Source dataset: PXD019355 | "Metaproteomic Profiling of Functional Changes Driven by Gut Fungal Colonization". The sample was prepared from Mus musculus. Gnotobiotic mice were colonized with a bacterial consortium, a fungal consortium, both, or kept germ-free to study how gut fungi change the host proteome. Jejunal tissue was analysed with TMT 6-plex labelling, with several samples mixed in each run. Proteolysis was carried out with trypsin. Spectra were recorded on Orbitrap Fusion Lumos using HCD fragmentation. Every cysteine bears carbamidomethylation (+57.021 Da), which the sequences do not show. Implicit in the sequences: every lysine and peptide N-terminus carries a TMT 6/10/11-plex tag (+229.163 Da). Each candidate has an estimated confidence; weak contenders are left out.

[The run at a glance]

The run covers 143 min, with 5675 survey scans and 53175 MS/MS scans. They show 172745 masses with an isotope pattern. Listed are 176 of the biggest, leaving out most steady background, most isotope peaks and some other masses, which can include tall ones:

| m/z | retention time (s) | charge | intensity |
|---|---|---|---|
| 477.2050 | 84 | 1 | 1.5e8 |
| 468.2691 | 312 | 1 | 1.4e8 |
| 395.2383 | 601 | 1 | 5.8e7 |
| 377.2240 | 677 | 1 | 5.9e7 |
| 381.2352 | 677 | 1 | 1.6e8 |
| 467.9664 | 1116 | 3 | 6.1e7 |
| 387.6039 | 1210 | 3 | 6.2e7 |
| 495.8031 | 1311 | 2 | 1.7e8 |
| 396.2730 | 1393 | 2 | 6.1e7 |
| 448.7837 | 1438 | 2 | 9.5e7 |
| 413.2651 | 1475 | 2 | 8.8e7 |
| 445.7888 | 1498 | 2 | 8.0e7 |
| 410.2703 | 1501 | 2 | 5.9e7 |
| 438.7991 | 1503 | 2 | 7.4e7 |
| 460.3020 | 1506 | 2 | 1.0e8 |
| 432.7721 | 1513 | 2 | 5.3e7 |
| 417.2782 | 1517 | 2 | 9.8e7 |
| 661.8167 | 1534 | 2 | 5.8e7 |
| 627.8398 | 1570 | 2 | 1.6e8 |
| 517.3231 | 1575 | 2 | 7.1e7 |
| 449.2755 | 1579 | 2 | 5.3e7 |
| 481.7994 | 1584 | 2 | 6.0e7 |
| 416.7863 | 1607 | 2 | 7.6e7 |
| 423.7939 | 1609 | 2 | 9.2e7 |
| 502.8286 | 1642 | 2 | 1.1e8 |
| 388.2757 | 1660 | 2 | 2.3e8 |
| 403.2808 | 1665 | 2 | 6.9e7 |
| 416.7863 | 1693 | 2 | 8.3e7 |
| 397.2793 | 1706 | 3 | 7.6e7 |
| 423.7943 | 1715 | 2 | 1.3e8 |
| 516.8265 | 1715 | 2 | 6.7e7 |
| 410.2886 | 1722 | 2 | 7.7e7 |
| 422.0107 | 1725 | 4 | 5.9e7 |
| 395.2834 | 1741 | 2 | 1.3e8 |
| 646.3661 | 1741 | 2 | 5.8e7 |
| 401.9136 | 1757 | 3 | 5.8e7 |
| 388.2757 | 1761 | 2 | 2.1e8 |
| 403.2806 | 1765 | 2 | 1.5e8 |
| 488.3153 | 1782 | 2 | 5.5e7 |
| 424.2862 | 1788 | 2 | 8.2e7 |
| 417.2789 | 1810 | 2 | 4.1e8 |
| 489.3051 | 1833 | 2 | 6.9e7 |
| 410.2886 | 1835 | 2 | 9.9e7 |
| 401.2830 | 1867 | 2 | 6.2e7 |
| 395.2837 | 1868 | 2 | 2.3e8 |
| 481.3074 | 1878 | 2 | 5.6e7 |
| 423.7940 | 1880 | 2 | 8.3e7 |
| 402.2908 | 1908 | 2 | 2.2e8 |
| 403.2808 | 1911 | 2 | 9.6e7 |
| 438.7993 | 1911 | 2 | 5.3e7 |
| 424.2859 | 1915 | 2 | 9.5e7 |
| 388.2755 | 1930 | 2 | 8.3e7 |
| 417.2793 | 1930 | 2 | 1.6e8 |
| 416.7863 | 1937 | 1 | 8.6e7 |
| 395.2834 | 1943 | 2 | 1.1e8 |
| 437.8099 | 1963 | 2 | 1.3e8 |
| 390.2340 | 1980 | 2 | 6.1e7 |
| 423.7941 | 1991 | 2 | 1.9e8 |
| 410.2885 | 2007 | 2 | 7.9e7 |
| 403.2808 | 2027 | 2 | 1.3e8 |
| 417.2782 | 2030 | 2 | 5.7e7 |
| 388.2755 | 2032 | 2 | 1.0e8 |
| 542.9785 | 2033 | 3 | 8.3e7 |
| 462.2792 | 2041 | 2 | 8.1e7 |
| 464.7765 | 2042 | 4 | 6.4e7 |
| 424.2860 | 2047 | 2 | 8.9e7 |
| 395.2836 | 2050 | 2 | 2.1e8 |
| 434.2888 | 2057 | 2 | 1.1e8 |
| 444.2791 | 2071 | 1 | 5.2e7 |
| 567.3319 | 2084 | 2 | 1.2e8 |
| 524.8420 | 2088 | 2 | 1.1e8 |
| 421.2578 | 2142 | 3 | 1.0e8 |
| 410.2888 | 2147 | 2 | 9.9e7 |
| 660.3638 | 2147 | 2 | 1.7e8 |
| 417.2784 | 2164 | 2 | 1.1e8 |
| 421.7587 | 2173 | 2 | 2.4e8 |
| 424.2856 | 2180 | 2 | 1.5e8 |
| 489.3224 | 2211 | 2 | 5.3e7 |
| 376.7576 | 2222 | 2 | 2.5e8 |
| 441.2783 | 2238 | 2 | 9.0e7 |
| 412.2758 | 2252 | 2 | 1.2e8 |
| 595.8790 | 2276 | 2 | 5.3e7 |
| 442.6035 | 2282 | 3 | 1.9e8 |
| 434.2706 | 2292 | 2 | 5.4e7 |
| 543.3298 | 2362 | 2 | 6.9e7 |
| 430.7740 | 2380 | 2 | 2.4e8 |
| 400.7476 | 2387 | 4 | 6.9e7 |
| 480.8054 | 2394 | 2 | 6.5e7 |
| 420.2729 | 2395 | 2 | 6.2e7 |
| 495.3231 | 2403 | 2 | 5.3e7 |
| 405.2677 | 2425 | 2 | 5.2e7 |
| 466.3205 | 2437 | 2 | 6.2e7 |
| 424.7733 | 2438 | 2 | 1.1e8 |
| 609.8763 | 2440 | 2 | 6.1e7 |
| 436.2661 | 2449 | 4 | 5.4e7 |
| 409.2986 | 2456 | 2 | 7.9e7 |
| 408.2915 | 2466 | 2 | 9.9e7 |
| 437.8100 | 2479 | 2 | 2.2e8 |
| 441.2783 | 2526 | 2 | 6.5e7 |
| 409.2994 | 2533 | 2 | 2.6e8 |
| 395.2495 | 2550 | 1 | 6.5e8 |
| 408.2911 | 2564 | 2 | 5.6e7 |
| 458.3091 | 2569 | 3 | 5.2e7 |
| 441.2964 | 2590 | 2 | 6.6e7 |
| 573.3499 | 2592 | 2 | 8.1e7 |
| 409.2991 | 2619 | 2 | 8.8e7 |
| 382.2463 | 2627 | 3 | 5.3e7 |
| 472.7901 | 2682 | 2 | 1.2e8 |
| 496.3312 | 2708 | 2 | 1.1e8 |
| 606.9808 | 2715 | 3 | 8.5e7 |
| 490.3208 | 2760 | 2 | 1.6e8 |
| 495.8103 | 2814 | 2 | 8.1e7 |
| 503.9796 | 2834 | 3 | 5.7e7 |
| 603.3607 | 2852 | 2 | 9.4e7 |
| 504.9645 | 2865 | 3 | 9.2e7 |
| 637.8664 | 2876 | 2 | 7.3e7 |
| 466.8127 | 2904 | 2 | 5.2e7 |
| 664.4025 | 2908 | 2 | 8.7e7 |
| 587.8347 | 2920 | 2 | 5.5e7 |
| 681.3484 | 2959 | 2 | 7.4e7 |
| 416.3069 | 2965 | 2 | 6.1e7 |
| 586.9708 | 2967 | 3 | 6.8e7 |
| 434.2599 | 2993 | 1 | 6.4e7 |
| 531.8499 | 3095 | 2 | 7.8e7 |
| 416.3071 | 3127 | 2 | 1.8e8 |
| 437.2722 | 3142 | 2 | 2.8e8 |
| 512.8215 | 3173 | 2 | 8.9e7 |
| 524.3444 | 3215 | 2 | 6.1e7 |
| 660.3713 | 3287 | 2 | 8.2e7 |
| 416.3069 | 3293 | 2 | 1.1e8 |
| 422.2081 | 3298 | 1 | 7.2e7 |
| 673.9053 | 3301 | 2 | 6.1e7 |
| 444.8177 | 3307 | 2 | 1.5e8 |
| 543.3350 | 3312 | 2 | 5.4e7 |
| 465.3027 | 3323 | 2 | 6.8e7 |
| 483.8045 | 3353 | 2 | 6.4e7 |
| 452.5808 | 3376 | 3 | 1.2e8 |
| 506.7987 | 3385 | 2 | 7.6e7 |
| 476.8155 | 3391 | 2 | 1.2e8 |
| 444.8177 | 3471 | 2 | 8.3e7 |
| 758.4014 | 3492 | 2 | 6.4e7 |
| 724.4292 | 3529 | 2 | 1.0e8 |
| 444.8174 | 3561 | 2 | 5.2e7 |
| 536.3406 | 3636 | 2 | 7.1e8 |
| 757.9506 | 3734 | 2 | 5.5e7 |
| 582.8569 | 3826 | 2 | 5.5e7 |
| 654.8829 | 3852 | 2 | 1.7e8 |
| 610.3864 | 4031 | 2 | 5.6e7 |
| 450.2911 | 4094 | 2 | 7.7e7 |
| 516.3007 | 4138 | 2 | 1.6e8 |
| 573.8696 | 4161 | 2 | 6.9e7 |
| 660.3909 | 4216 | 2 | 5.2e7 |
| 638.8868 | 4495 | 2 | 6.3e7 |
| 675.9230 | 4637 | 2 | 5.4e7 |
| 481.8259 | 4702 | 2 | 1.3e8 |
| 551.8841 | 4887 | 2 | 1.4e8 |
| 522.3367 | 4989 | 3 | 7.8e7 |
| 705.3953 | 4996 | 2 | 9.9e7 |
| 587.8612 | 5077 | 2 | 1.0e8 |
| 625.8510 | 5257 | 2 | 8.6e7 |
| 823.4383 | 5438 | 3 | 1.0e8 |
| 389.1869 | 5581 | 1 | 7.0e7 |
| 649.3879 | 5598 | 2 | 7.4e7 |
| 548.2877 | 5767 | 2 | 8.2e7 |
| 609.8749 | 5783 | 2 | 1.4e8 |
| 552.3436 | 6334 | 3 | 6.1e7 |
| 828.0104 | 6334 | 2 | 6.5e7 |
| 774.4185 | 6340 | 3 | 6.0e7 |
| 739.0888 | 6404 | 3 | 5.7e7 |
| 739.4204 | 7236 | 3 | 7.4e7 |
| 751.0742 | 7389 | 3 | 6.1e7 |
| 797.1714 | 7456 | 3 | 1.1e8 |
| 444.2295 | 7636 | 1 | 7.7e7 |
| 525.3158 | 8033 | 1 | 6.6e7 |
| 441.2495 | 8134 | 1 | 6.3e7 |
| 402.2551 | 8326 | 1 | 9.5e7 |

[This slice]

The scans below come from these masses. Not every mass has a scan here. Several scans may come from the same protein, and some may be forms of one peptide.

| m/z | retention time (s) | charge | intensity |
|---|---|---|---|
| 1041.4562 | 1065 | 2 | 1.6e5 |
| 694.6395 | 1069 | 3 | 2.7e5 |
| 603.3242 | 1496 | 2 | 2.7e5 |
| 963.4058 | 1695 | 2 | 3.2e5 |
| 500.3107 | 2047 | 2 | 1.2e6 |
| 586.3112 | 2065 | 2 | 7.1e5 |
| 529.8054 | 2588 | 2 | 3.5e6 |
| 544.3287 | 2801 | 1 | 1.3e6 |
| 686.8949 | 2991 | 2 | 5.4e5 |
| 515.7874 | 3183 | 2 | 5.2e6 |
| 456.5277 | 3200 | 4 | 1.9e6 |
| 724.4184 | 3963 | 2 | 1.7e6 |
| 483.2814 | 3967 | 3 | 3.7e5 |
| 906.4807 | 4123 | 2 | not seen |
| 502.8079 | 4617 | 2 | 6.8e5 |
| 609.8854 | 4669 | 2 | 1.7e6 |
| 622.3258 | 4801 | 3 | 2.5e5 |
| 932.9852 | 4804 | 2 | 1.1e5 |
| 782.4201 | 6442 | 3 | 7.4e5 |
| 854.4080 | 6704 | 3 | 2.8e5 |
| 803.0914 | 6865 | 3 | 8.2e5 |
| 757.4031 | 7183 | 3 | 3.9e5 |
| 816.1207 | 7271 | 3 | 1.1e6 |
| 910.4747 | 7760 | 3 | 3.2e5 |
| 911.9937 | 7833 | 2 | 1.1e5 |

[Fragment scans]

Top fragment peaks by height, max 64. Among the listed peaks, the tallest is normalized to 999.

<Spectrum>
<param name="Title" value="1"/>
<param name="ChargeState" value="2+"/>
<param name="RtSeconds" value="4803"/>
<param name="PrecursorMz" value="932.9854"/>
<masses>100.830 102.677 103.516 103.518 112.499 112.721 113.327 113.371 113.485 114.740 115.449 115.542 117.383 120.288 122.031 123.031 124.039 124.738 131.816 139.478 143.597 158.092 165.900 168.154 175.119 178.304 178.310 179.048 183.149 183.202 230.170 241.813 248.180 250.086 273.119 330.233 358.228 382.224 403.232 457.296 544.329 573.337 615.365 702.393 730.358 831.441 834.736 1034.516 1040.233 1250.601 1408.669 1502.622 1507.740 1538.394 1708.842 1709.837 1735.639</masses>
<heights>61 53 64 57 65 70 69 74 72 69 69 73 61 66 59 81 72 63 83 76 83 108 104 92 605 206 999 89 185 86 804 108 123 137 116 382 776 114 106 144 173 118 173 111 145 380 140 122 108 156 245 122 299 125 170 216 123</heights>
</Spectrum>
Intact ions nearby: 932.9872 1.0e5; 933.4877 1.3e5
Fragment assignments:
175.119	y1
403.232	y3
573.337	y5
1250.601	y11
1408.669	y13
1507.740	y14
358.228	b1
457.296	b2
544.329	b3
615.365	b4
702.393	b5
831.441	b6
158.092	y1-NH3
273.119	y2-NH3
330.233	a1
230.170	whole tag
ID: QVSASELCTSGILDR (confidence 0.99)
From: Epiplakin (Eppk1, Q8R0W0)

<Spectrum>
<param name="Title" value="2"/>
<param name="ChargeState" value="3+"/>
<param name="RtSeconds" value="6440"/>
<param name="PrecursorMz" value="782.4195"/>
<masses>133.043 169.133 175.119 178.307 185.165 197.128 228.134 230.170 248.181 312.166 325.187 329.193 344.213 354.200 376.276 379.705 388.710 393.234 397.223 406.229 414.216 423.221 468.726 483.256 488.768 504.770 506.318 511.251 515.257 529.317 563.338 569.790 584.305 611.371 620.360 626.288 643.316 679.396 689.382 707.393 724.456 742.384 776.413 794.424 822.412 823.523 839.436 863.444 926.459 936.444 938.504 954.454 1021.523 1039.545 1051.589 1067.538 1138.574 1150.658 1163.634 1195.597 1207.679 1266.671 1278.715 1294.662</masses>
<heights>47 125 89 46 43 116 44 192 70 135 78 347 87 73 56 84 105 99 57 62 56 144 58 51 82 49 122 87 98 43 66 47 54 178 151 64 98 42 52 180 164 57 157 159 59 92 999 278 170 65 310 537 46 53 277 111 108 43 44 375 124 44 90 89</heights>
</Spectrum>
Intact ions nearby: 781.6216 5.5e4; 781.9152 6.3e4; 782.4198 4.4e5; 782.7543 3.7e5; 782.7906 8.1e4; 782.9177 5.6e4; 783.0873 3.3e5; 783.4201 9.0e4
Fragment assignments:
175.119	y1
329.193	y3
515.257	y5
643.316	y6
742.384	y7
839.436	y8
938.504	y9
1051.589	y10
1150.658	y11
1207.679	y12
1278.715	y13
776.413	y15++
863.444	y17++
393.234	b1
506.318	b2
563.338	b3
620.360	b4
707.393	b5
794.424	b6
954.454	b7
1067.538	b8
1138.574	b9
1195.597	b10
1294.662	b11
312.166	y3-NH3
626.288	y6-NH3
822.412	y8-NH3
689.382	b5-H2O
936.444	b7-H2O
679.396	a5
926.459	a7
1039.545	a8
1266.671	a11
169.133	internal VP-CO
197.128	internal VP
228.134	internal VQ
325.187	internal PVQ
511.251	internal PVQGE
133.043	Imm-C(cam)
230.170	whole tag
ID: YLGGSSCIAGVLVPVQGEPGR (confidence 0.99)
From: Epiplakin (Eppk1, Q8R0W0)

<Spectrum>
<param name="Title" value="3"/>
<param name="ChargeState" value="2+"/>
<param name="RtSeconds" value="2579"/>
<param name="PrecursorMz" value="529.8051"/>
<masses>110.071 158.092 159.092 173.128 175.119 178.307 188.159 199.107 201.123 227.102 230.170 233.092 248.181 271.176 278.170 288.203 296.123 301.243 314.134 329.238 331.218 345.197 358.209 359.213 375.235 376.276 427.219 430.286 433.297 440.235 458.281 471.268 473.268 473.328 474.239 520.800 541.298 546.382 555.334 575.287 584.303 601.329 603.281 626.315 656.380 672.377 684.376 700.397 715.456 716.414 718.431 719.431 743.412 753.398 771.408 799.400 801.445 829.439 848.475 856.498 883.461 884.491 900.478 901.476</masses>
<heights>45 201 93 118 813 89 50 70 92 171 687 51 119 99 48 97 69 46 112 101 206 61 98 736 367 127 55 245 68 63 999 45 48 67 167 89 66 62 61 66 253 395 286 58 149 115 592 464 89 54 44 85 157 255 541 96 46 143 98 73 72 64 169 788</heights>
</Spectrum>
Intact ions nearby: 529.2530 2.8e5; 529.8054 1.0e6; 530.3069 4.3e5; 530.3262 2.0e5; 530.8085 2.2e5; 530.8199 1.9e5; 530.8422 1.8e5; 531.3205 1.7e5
Fragment assignments:
175.119	y1
288.203	y2
375.235	y3
601.329	y5
700.397	y6
359.213	b1
458.281	b2
555.334	b3
684.376	b4
771.408	b5
884.491	b6
158.092	y1-NH3
271.176	y2-NH3
358.209	y3-NH3
584.303	y5-NH3
753.398	b5-H2O
331.218	a1
430.286	a2
656.380	a4
743.412	a5
856.498	a6
520.800	p-H2O++
173.128	internal SL-CO
199.107	internal PE-CO
201.123	internal SL
227.102	internal PE
296.123	internal PES-H2O
314.134	internal PES
427.219	internal PESL
230.170	whole tag
ID: EVPESLR (confidence 0.99)
From: Epiplakin (Eppk1, Q8R0W0)

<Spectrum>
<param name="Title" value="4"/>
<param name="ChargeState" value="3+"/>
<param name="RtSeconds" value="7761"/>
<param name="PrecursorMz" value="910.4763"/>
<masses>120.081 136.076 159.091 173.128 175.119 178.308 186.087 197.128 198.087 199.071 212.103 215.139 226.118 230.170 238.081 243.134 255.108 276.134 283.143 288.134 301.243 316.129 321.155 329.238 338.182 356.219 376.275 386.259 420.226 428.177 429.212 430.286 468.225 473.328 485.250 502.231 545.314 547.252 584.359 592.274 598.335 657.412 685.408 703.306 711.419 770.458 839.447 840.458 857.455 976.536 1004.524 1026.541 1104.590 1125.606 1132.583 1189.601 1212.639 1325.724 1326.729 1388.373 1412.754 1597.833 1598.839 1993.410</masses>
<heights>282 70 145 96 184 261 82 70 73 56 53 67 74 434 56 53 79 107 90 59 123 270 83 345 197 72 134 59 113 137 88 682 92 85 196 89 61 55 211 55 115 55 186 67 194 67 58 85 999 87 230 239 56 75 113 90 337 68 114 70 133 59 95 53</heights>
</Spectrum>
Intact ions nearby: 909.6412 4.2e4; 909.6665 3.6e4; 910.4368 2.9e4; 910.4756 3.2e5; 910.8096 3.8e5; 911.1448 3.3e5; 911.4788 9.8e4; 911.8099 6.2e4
Fragment assignments:
175.119	y1
338.182	y2
485.250	y3
598.335	y4
711.419	y5
840.458	y6
1026.541	y7
1125.606	y8
1212.639	y9
1325.724	y10
1412.754	y11
1597.833	y13
329.238	b1
430.286	b2
584.359	b4
685.408	b5
857.455	b7
1004.524	b8
1132.583	b9
1189.601	b10
321.155	y2-NH3
468.225	y3-NH3
839.447	b7-H2O
301.243	a1
657.412	a5
1104.590	a9
186.087	internal QG
215.139	internal EL-CO
243.134	internal EL
276.134	internal FQ
288.134	internal WE-CO
316.129	internal WE
356.219	internal ELL
428.177	internal PGTGD
429.212	internal WEL
502.231	internal SVWE
120.081	Imm-F
136.076	Imm-Y
159.091	Imm-W
230.170	whole tag
1598.839	y13 iso1
ID: VTPGTGDFQGQSISVWELLFYR (confidence 0.99)
From: Epiplakin (Eppk1, Q8R0W0)

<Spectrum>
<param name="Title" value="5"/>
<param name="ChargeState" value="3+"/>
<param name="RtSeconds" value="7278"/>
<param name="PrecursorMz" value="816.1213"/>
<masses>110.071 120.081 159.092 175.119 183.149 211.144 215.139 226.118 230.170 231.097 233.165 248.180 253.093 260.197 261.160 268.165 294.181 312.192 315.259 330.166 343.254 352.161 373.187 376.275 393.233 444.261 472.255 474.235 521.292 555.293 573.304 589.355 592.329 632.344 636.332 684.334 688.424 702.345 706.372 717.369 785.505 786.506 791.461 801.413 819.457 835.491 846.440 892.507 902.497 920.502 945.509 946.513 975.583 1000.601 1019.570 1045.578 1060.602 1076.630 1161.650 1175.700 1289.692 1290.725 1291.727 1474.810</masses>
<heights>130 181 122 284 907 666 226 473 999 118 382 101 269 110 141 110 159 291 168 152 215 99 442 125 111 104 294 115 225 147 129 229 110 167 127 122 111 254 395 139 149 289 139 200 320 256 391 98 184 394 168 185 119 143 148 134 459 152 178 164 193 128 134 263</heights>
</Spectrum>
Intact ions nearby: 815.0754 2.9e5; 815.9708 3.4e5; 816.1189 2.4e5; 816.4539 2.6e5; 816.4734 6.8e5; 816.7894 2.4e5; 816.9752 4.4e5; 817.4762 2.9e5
Fragment assignments:
175.119	y1
975.583	y9
1076.630	y10
1175.700	y11
1290.725	y12
393.233	b1
521.292	b2
592.329	b3
706.372	b5
819.457	b6
920.502	b7
1019.570	b8
636.332	b10++
902.497	b7-H2O
791.461	a6
892.507	a7
352.161	internal VHD
110.071	Imm-H
230.170	whole tag
1291.727	y12 iso1
ID: YQAGGLTVHDVTTTLTSLLAR (confidence 0.99)
From: Epiplakin (Eppk1, Q8R0W0)
Probably co-isolated: ISSDVDVVLLWR/2 at m/z 815.97, with b4 632.344, y6 785.505, b6 846.440, b7 945.509

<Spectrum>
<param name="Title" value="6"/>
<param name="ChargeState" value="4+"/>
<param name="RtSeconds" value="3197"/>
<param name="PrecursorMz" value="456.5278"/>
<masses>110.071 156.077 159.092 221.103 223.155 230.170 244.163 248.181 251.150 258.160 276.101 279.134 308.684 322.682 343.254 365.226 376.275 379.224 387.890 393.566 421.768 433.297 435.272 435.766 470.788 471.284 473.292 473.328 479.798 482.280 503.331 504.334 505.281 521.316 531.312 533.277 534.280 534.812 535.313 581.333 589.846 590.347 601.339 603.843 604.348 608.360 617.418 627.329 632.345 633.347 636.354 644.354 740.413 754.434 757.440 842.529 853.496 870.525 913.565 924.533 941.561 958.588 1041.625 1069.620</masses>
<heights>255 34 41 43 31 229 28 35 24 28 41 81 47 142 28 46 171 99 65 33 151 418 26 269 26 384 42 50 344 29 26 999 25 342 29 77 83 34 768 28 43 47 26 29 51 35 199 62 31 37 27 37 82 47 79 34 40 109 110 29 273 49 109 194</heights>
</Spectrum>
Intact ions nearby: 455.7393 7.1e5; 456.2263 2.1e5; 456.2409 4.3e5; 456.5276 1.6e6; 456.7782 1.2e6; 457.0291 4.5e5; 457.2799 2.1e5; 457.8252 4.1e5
Fragment assignments:
376.275	y1
433.297	y2
504.334	y3
617.418	y4
258.160	b2++
644.354	b3
322.682	b3++
757.440	b4
379.224	b4++
870.525	b5
435.766	b5++
941.561	b6
471.284	b6++
1069.620	b7
535.313	b7++
603.843	b8++
627.329	b3-NH3
740.413	b4-NH3
853.496	b5-NH3
924.533	b6-NH3
842.529	a5
913.565	a6
1041.625	a7
223.155	internal HL-CO
251.150	internal HL
110.071	Imm-H
230.170	whole tag
ID: REELLAQHLAGK (confidence 0.99)
From: Epiplakin (Eppk1, Q8R0W0)

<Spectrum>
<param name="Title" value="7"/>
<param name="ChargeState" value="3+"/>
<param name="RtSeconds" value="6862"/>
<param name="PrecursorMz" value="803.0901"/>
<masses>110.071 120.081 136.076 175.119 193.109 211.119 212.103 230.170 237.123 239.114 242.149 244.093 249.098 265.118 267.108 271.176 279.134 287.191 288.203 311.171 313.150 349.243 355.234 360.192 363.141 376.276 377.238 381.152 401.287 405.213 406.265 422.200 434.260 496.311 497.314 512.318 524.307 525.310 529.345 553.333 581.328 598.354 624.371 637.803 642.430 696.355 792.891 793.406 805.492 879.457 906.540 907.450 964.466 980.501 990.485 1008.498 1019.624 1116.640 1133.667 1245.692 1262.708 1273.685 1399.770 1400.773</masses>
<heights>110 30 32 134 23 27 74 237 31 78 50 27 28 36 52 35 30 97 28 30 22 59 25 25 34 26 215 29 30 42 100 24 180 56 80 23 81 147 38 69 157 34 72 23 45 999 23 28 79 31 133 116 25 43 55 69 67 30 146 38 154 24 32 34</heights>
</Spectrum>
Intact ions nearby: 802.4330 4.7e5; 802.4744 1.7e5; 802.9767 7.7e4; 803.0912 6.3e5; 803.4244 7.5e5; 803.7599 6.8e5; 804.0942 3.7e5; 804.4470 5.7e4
Fragment assignments:
175.119	y1
288.203	y2
401.287	y3
529.345	y4
642.430	y5
805.492	y6
906.540	y7
1019.624	y8
1133.667	y9
1262.708	y10
1399.770	y11
287.191	b1
434.260	b2
581.328	b3
696.355	b4
793.406	b5
907.450	b6
1008.498	b7
637.803	b9++
271.176	y2-NH3
512.318	y4-NH3
1116.640	y9-NH3
1245.692	y10-NH3
990.485	b7-H2O
792.891	b12-H2O++
406.265	a2
553.333	a3
879.457	a6
980.501	a7
211.119	internal TH-CO
212.103	internal PN
237.123	internal TY-CO
239.114	internal TH
242.149	internal LQ
244.093	internal EN
249.098	internal HE-H2O
265.118	internal TY
267.108	internal HE
313.150	internal PNT
355.234	internal LQL
363.141	internal HEN-H2O
381.152	internal HEN
405.213	internal YLQ
110.071	Imm-H
120.081	Imm-F
136.076	Imm-Y
230.170	whole tag
1400.773	y11 iso1
ID: GFFDPNTHENLTYLQLLR (confidence 0.99)
From: Epiplakin (Eppk1, Q8R0W0)

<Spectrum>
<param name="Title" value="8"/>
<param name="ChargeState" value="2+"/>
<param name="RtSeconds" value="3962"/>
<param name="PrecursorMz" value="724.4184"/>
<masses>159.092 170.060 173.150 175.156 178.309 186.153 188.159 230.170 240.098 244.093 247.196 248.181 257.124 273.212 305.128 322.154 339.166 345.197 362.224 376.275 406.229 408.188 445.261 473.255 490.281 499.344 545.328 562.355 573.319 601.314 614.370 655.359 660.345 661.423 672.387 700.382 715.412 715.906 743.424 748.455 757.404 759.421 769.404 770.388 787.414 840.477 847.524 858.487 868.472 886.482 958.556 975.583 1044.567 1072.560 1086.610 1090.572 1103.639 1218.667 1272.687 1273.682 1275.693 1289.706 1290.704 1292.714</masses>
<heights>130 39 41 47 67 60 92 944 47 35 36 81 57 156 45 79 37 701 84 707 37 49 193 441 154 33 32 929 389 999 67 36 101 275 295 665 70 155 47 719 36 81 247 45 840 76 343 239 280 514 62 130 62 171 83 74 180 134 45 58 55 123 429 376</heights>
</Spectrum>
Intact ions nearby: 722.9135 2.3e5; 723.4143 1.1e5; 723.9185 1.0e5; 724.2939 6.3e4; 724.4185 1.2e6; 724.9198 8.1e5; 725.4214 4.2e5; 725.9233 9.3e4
Fragment assignments:
376.275	y1
562.355	y2
661.423	y3
748.455	y4
847.524	y5
975.583	y6
1103.639	y7
345.197	b1
473.255	b2
601.314	b3
700.382	b4
787.414	b5
886.482	b6
1072.560	b7
545.328	y2-NH3
958.556	y6-NH3
1086.610	y7-NH3
769.404	b5-H2O
770.388	b5-NH3
868.472	b6-H2O
445.261	a2
573.319	a3
672.387	a4
759.421	a5
858.487	a6
1044.567	a7
715.412	p-H2O++
715.906	p-NH3++
257.124	internal QQ
159.092	Imm-W
230.170	whole tag
ID: DQQVSVWK (confidence 0.99)
From: Epiplakin (Eppk1, Q8R0W0)

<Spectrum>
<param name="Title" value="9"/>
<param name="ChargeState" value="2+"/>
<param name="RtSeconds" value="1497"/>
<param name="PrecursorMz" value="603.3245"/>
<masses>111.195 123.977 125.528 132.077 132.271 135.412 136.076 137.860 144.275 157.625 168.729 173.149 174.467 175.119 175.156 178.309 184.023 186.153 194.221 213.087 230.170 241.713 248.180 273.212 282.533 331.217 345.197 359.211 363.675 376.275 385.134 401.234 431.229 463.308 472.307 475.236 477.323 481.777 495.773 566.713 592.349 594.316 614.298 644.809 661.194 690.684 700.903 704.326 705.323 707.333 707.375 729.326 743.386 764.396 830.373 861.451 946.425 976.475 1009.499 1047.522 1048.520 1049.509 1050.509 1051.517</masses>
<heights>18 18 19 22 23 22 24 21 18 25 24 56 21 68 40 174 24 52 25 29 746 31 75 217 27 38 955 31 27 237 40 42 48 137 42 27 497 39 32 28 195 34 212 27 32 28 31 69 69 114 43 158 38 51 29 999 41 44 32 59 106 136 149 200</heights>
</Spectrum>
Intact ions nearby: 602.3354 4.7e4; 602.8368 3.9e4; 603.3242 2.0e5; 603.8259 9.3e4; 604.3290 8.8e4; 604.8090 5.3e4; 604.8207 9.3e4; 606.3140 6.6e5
Fragment assignments:
376.275	y1
477.323	y2
592.349	y3
707.375	y4
764.396	y5
861.451	y6
431.229	y6++
345.197	b1
614.298	b4
729.326	b5
830.373	b6
594.316	p-H2O++
385.134	internal PGDD
230.170	whole tag
ID: DPGDDTK (confidence 0.99)
From: Epiplakin (Eppk1, Q8R0W0)

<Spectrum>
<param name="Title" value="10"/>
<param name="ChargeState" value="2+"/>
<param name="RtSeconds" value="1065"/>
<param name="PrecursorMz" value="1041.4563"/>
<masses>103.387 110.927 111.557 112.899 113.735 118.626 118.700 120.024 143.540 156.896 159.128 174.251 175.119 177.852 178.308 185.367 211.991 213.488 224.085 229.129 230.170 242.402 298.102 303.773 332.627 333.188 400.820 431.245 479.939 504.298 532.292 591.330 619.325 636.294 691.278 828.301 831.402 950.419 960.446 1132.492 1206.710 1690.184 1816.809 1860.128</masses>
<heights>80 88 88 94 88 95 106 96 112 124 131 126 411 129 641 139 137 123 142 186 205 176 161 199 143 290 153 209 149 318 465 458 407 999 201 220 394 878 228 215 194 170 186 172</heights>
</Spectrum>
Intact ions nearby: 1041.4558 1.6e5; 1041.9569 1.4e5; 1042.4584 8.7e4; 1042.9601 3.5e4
Fragment assignments:
175.119	y1
333.188	y3
636.294	y6
950.419	y9
431.245	b3
532.292	b4
619.325	b5
831.402	b7
960.446	b8
1132.492	b10
229.129	y2-NH3
504.298	a4
591.330	a5
230.170	whole tag
ID: GSGTSPDEGDAQDSSESAR (confidence 0.99)
From: Epiplakin (Eppk1, Q8R0W0)

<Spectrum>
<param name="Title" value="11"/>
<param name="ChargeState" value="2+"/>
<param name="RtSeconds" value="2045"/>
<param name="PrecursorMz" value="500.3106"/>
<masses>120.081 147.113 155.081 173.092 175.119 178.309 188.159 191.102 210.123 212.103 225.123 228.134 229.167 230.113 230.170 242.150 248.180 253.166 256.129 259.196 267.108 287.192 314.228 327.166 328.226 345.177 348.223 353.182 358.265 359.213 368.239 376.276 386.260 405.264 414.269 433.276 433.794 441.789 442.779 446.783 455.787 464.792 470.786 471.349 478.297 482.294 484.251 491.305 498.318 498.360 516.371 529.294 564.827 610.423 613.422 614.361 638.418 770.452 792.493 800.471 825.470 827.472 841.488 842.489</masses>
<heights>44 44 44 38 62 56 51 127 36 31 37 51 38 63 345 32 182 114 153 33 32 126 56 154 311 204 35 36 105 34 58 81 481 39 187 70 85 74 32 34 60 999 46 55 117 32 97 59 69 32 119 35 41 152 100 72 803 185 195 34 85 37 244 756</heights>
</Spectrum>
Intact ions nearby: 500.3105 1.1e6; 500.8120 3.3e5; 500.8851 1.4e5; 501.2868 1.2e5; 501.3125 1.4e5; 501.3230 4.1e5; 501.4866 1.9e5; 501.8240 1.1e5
Fragment assignments:
191.102	y2
345.177	y4
614.361	y6
287.192	b1
386.260	b2
328.226	b4++
405.264	b6++
455.787	b7++
173.092	y2-H2O
230.113	y3-H2O
327.166	y4-H2O
484.251	y5-NH3
638.418	b4-NH3
368.239	b5-NH3++
792.493	b6-NH3
446.783	b7-H2O++
259.196	a1
358.265	a2
471.349	a3
491.305	p-H2O++
256.129	internal PGT
230.170	whole tag
ID: GVLRPGTA (confidence 0.95)
From: Epiplakin (Eppk1, Q8R0W0)

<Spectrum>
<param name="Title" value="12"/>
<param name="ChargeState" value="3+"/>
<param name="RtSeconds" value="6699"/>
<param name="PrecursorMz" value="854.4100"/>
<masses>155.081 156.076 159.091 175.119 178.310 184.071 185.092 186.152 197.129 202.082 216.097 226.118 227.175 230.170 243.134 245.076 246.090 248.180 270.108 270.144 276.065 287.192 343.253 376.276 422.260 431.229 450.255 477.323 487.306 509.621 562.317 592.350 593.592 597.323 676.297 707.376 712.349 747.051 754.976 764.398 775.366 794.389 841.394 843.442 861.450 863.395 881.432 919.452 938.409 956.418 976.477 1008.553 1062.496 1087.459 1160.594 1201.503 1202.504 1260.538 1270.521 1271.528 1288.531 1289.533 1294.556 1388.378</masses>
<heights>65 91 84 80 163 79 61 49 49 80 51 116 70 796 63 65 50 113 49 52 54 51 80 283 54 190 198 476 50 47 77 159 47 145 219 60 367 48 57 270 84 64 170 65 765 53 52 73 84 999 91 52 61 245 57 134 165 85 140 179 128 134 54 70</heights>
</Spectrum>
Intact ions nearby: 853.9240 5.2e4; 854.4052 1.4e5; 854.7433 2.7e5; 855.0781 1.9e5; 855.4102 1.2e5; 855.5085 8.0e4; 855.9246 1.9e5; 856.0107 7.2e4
Relative to scan 9, the neutral mass is about 1355.57 Da heavier. The peaks in common include scan 9's y1, y2, y3, y4, y5, y6 and y6++.
Fragment assignments:
376.276	y1
477.323	y2
592.350	y3
707.376	y4
764.398	y5
861.450	y6
431.229	y6++
976.477	y7
1160.594	y9
287.192	b1
450.255	b2
597.323	b3
712.349	b4
841.394	b5
956.418	b6
1087.459	b7
1201.503	b8
1288.531	b9
843.442	y6-H2O
938.409	b6-H2O
1270.521	b9-H2O
422.260	a2
1260.538	a9
155.081	internal PG
184.071	internal NS-H2O
202.082	internal NS
227.175	internal IL
245.076	internal DE
246.090	internal MN
270.108	internal DPG
230.170	whole tag
1202.504	b8 iso1
1271.528	b9-H2O iso1
1289.533	b9 iso1
ID: GYFDEDMNSILADPGDDTK (confidence 0.99)
From: Epiplakin (Eppk1, Q8R0W0)

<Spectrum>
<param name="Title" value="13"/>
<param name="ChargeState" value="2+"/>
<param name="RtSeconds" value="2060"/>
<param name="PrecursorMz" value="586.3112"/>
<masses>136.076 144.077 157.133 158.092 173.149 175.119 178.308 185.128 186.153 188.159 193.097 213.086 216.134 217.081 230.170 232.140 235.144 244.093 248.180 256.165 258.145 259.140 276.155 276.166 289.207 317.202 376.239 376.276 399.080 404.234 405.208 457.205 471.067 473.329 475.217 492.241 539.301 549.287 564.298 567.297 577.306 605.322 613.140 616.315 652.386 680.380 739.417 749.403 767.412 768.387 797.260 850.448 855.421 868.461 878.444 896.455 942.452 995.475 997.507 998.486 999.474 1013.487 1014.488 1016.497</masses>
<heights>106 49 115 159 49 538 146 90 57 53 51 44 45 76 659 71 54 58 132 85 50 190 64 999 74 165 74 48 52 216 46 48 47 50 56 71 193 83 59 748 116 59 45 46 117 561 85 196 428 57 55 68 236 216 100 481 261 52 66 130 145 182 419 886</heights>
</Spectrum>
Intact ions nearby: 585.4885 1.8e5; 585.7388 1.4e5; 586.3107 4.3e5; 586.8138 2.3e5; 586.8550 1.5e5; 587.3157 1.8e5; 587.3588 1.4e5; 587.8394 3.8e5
Fragment assignments:
175.119	y1
276.166	y2
405.208	y3
492.241	y4
605.322	y5
768.387	y6
855.421	y7
317.202	b1
404.234	b2
567.297	b3
680.380	b4
767.412	b5
896.455	b6
997.507	b7
158.092	y1-NH3
259.140	y2-NH3
475.217	y4-NH3
549.287	b3-H2O
749.403	b5-H2O
878.444	b6-H2O
289.207	a1
376.239	a2
539.301	a3
652.386	a4
739.417	a5
868.461	a6
577.306	p-H2O++
217.081	internal SE
136.076	Imm-Y
230.170	whole tag
ID: SSYLSETR (confidence 0.99)
From: Epiplakin (Eppk1, Q8R0W0)

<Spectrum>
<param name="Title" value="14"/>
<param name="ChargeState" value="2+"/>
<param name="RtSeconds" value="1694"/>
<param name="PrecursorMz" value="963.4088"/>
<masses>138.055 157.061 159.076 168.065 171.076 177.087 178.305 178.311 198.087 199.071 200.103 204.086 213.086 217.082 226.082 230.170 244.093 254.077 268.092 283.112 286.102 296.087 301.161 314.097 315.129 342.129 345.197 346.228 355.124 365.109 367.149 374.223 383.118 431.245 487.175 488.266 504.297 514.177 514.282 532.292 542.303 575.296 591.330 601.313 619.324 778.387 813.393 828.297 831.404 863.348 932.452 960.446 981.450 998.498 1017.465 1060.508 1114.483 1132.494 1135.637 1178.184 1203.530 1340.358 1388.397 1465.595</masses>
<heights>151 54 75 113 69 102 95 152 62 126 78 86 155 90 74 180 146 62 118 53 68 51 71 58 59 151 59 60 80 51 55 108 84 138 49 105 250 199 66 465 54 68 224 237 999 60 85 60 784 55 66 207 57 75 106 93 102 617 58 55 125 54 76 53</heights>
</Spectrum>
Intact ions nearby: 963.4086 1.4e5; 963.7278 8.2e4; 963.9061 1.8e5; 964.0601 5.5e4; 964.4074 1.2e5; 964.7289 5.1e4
Against scan 10, the neutral mass is about 156.09 Da lighter. Recurring here: scan 10's b3, b4, b5, b7, b8 and b10. Moved by the same mass: scan 10's y3 to 177.087 (y2 here).
Fragment assignments:
177.087	y2
374.223	b2
431.245	b3
532.292	b4
619.324	b5
831.404	b7
960.446	b8
1017.465	b9
1132.494	b10
1203.530	b11
159.076	y2-H2O
514.282	b4-H2O
601.313	b5-H2O
813.393	b7-H2O
1114.483	b10-H2O
346.228	a2
504.297	a4
591.330	a5
932.452	a8
199.071	internal SE-H2O
200.103	internal AQ
213.086	internal PD
217.082	internal SE
244.093	internal QD
315.129	internal DAQ
342.129	internal PDE
514.177	internal PDEGD
230.170	whole tag
ID: GSGTSPDEGDAQDSSESA (confidence 0.99)
From: Epiplakin (Eppk1, Q8R0W0)

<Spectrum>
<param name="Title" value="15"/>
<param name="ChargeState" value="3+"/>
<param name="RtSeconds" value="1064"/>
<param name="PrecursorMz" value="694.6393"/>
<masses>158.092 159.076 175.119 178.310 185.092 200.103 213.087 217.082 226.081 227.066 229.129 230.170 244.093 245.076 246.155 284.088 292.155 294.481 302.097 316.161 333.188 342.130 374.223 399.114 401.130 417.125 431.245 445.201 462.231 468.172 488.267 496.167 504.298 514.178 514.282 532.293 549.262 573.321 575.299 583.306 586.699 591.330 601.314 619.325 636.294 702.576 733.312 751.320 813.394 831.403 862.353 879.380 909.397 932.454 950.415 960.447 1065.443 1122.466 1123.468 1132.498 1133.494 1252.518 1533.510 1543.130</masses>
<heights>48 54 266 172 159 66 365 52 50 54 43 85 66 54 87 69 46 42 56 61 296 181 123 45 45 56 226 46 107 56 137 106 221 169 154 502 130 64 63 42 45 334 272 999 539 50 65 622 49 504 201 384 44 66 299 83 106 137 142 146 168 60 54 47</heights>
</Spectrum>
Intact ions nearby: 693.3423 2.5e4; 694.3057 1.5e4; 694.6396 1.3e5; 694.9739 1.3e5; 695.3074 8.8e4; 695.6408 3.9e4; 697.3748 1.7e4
Same neutral mass as scan 10, in a different charge state and at about the same time. Recurring here: scan 10's b5, b7, b8, b10, y1, y3, y6 and y9.
Fragment assignments:
175.119	y1
246.155	y2
333.188	y3
462.231	y4
549.262	y5
636.294	y6
751.320	y7
879.380	y8
950.415	y9
1065.443	y10
1122.466	y11
374.223	b2
431.245	b3
532.293	b4
619.325	b5
831.403	b7
960.447	b8
1132.498	b10
158.092	y1-NH3
229.129	y2-NH3
316.161	y3-NH3
445.201	y4-NH3
733.312	y7-H2O
862.353	y8-NH3
514.282	b4-H2O
601.314	b5-H2O
813.394	b7-H2O
504.298	a4
591.330	a5
932.454	a8
159.076	internal GT
185.092	internal SP
200.103	internal AQ
213.087	internal PD
217.082	internal SE
227.066	internal DE-H2O
244.093	internal QD
245.076	internal DE
284.088	internal DEG-H2O
302.097	internal DEG
342.130	internal PDE
417.125	internal DEGD
514.178	internal PDEGD
230.170	whole tag
1123.468	y11 iso1
1133.494	b10 iso1
ID: GSGTSPDEGDAQDSSESAR (confidence 0.99)
From: Epiplakin (Eppk1, Q8R0W0)

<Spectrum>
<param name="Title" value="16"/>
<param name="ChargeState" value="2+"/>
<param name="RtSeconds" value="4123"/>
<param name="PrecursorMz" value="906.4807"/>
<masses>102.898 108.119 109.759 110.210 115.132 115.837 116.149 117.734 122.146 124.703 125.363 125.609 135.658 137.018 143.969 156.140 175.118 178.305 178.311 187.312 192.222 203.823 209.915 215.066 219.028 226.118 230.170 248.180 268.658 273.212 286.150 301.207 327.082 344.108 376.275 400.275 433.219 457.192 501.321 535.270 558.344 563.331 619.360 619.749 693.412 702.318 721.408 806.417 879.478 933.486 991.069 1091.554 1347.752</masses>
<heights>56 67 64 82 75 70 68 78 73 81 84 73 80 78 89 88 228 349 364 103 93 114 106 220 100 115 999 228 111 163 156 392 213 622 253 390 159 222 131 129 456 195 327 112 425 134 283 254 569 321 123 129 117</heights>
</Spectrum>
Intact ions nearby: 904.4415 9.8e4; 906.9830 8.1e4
Fragment assignments:
376.275	y1
619.360	y4
879.478	y6
1091.554	y8
301.207	b1
400.275	b2
501.321	b3
558.344	b4
721.408	b5
933.486	b7
273.212	a1
693.412	a5
230.170	whole tag
ID: AVTGYPDPYGGEK (confidence 0.99)
From: Epiplakin (Eppk1, Q8R0W0)

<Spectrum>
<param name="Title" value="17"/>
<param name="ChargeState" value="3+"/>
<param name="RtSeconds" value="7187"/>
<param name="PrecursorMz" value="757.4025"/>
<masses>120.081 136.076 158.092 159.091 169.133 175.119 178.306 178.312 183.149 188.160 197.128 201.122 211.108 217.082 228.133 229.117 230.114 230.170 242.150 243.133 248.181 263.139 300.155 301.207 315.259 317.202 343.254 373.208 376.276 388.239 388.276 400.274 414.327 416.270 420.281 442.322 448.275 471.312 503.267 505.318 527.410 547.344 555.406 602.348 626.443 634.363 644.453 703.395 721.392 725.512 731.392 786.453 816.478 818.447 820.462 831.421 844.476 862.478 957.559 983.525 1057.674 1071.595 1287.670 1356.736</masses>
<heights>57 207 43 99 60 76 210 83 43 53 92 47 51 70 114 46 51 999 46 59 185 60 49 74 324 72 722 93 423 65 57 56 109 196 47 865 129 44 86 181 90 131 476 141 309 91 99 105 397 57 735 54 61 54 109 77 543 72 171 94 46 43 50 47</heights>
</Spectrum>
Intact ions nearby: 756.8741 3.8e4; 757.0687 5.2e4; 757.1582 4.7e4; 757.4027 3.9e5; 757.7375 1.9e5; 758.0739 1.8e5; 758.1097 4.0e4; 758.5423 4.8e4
Fragment assignments:
376.276	y1
505.318	y2
634.363	y3
721.392	y4
820.462	y5
983.525	y6
317.202	b1
416.270	b2
602.348	b3
731.392	b4
844.476	b5
957.559	b6
1071.595	b7
1287.670	b9
388.276	a2
703.395	a4
816.478	a5
136.076	Imm-Y
159.091	Imm-W
230.170	whole tag
ID: SVWELLNSEYVSEEK (confidence 0.99)
From: Epiplakin (Eppk1, Q8R0W0)

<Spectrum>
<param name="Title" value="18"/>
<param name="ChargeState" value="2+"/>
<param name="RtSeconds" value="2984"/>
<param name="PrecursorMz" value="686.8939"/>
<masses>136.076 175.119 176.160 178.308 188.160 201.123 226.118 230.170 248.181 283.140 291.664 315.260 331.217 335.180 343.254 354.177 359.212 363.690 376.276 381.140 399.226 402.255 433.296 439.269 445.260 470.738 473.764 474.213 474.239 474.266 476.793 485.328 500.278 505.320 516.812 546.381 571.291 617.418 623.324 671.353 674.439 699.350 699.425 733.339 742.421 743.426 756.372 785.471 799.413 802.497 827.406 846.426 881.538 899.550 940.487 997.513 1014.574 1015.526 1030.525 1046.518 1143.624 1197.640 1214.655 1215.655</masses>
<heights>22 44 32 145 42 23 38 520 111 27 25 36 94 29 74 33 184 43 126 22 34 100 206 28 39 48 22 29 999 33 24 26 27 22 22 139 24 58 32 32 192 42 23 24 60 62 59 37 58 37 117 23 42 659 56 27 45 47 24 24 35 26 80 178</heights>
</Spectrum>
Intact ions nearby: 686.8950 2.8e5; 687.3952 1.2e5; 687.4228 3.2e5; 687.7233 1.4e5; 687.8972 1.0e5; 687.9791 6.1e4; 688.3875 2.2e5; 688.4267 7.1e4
Fragment assignments:
376.276	y1
433.296	y2
546.381	y3
617.418	y4
674.439	y5
802.497	y6
899.550	y7
1014.574	y8
359.212	b1
474.239	b2
571.291	b3
699.350	b4
756.372	b5
827.406	b6
940.487	b7
997.513	b8
785.471	y6-NH3
331.217	a1
671.353	a4
799.413	a6
226.118	internal PQ
283.140	internal PQG
354.177	internal PQGA
230.170	whole tag
ID: EDPQGALGK (confidence 0.99)
From: Epiplakin (Eppk1, Q8R0W0)

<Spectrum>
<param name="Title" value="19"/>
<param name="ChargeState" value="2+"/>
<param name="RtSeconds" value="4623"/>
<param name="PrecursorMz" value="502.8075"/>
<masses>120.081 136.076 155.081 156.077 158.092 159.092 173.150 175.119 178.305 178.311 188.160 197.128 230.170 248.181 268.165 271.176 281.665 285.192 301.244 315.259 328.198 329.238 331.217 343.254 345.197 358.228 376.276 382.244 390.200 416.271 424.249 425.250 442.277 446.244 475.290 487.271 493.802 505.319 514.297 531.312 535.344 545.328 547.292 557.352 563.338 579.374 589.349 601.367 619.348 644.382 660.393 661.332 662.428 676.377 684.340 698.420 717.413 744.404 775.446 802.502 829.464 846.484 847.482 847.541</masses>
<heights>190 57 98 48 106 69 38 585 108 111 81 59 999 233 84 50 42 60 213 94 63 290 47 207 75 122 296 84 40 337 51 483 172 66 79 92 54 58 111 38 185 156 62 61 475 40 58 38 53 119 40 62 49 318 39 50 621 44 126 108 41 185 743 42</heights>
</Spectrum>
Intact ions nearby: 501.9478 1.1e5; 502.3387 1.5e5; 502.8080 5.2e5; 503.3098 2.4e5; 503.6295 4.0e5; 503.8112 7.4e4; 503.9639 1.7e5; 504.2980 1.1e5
Fragment assignments:
175.119	y1
442.277	y4
589.349	y5
676.377	y6
329.238	b1
416.271	b2
563.338	b3
660.393	b4
717.413	b5
158.092	y1-NH3
271.176	y2-NH3
328.198	y3-NH3
425.250	y4-NH3
545.328	b3-H2O
301.244	a1
535.344	a3
493.802	p-H2O++
155.081	internal PG
268.165	internal PGL
120.081	Imm-F
230.170	whole tag
ID: VSFPGLR (confidence 0.98)
From: Epiplakin (Eppk1, Q8R0W0)

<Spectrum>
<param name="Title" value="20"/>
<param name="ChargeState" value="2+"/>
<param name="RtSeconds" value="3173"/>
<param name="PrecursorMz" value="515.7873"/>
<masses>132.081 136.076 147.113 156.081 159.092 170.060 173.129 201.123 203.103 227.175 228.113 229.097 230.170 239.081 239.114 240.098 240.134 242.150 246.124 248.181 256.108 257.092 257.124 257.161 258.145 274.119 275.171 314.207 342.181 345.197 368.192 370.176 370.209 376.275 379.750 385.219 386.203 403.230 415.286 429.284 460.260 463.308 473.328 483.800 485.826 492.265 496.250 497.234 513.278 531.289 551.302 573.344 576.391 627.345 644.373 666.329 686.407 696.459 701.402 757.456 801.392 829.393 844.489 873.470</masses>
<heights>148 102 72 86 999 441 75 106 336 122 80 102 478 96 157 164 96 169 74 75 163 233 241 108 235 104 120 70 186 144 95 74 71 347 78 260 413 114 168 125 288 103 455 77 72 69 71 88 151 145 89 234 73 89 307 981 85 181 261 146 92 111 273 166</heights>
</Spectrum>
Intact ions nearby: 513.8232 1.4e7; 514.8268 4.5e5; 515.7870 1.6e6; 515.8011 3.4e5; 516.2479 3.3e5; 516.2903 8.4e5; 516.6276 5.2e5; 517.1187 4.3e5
Fragment assignments: no ion series assigned
ID: unknown

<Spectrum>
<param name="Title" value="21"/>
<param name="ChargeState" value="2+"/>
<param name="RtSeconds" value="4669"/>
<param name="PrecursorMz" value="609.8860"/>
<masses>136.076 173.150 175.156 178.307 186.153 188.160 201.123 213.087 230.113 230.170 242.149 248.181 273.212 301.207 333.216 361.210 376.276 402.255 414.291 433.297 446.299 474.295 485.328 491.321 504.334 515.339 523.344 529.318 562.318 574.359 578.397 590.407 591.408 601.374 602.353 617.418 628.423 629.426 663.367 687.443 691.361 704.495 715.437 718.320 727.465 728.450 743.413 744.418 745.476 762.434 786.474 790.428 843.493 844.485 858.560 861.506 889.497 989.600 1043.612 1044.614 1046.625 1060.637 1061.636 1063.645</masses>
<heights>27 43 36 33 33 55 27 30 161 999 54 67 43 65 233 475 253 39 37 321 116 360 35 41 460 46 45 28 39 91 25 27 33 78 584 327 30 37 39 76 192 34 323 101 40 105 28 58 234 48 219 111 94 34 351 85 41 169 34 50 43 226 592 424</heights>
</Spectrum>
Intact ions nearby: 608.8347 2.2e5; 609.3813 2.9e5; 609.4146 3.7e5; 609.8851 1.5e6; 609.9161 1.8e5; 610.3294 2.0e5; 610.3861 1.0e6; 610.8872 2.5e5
Fragment assignments:
376.276	y1
433.297	y2
504.334	y3
617.418	y4
745.476	y5
858.560	y6
361.210	b1
474.295	b2
602.353	b3
715.437	b4
786.474	b5
843.493	b6
728.450	y5-NH3
333.216	a1
446.299	a2
574.359	a3
687.443	a4
601.374	p-NH3++
242.149	internal LQ
230.170	whole tag
ID: MLQLAGK (confidence 0.99)
From: Epiplakin (Eppk1, Q8R0W0)

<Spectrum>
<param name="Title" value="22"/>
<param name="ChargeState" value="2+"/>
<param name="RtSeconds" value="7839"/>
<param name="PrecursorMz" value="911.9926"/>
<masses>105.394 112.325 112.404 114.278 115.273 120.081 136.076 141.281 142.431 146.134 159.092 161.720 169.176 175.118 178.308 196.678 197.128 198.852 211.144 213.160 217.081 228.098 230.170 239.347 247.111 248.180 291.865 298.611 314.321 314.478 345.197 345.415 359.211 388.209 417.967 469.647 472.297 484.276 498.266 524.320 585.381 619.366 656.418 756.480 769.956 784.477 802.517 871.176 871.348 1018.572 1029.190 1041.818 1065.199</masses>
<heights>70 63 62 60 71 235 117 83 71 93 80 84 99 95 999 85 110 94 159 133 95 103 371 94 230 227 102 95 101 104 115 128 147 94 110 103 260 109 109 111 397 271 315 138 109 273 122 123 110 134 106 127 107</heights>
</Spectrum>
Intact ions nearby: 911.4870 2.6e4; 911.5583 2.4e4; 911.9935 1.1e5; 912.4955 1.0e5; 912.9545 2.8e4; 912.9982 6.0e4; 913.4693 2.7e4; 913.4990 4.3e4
Fragment assignments:
247.111	y2
359.211	b1
472.297	b2
585.381	b3
656.418	b4
784.477	b5
1018.572	b7
756.480	a5
120.081	Imm-F
230.170	whole tag
ID: ELLAQFSSGSLTLPM (confidence 0.99)
From: Epiplakin (Eppk1, Q8R0W0)

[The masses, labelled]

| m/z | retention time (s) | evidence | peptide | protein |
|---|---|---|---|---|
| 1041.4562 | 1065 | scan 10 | GSGTSPDEGDAQDSSESAR | Eppk1 |
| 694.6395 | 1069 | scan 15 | GSGTSPDEGDAQDSSESAR | Eppk1 |
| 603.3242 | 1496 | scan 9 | DPGDDTK | Eppk1 |
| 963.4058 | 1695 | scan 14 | GSGTSPDEGDAQDSSESA | Eppk1 |
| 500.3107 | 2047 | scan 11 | GVLRPGTA | Eppk1 |
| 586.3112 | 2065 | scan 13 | SSYLSETR | Eppk1 |
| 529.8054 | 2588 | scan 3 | EVPESLR | Eppk1 |
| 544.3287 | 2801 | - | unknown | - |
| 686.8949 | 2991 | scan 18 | EDPQGALGK | Eppk1 |
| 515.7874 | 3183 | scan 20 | unknown | - |
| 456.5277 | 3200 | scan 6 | REELLAQHLAGK | Eppk1 |
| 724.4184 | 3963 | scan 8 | DQQVSVWK | Eppk1 |
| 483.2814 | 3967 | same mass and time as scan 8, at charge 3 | DQQVSVWK | Eppk1 |
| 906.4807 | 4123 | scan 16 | AVTGYPDPYGGEK | Eppk1 |
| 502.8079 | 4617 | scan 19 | VSFPGLR | Eppk1 |
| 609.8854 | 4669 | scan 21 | MLQLAGK | Eppk1 |
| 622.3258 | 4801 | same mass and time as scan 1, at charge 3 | QVSASELCTSGILDR | Eppk1 |
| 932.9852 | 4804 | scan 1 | QVSASELCTSGILDR | Eppk1 |
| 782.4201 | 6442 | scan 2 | YLGGSSCIAGVLVPVQGEPGR | Eppk1 |
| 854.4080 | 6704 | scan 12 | GYFDEDMNSILADPGDDTK | Eppk1 |
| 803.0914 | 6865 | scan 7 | GFFDPNTHENLTYLQLLR | Eppk1 |
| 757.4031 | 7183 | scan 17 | SVWELLNSEYVSEEK | Eppk1 |
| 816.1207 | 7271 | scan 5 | YQAGGLTVHDVTTTLTSLLAR | Eppk1 |
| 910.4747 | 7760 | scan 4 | VTPGTGDFQGQSISVWELLFYR | Eppk1 |
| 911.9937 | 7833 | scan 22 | ELLAQFSSGSLTLPM | Eppk1 |

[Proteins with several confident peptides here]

- Scans 1, 2, 3, 4, 5, 6, 7, 8, 9, 10, 11, 12, 13, 14, 15, 16, 17, 18, 19, 21 and 22: 20 peptides of Epiplakin (Eppk1, Q8R0W0). These scans cover residues 125-137, 2129-2143, 2260-2267, 2374-2410, 2422-2428, 2448-2476, 2483-2503, 2552-2566, 2602-2620, 2641-2648, 2652-2671, 2695-2701, 2703-2717, 2742-2762 and 6116-6124 of its 6548 residues.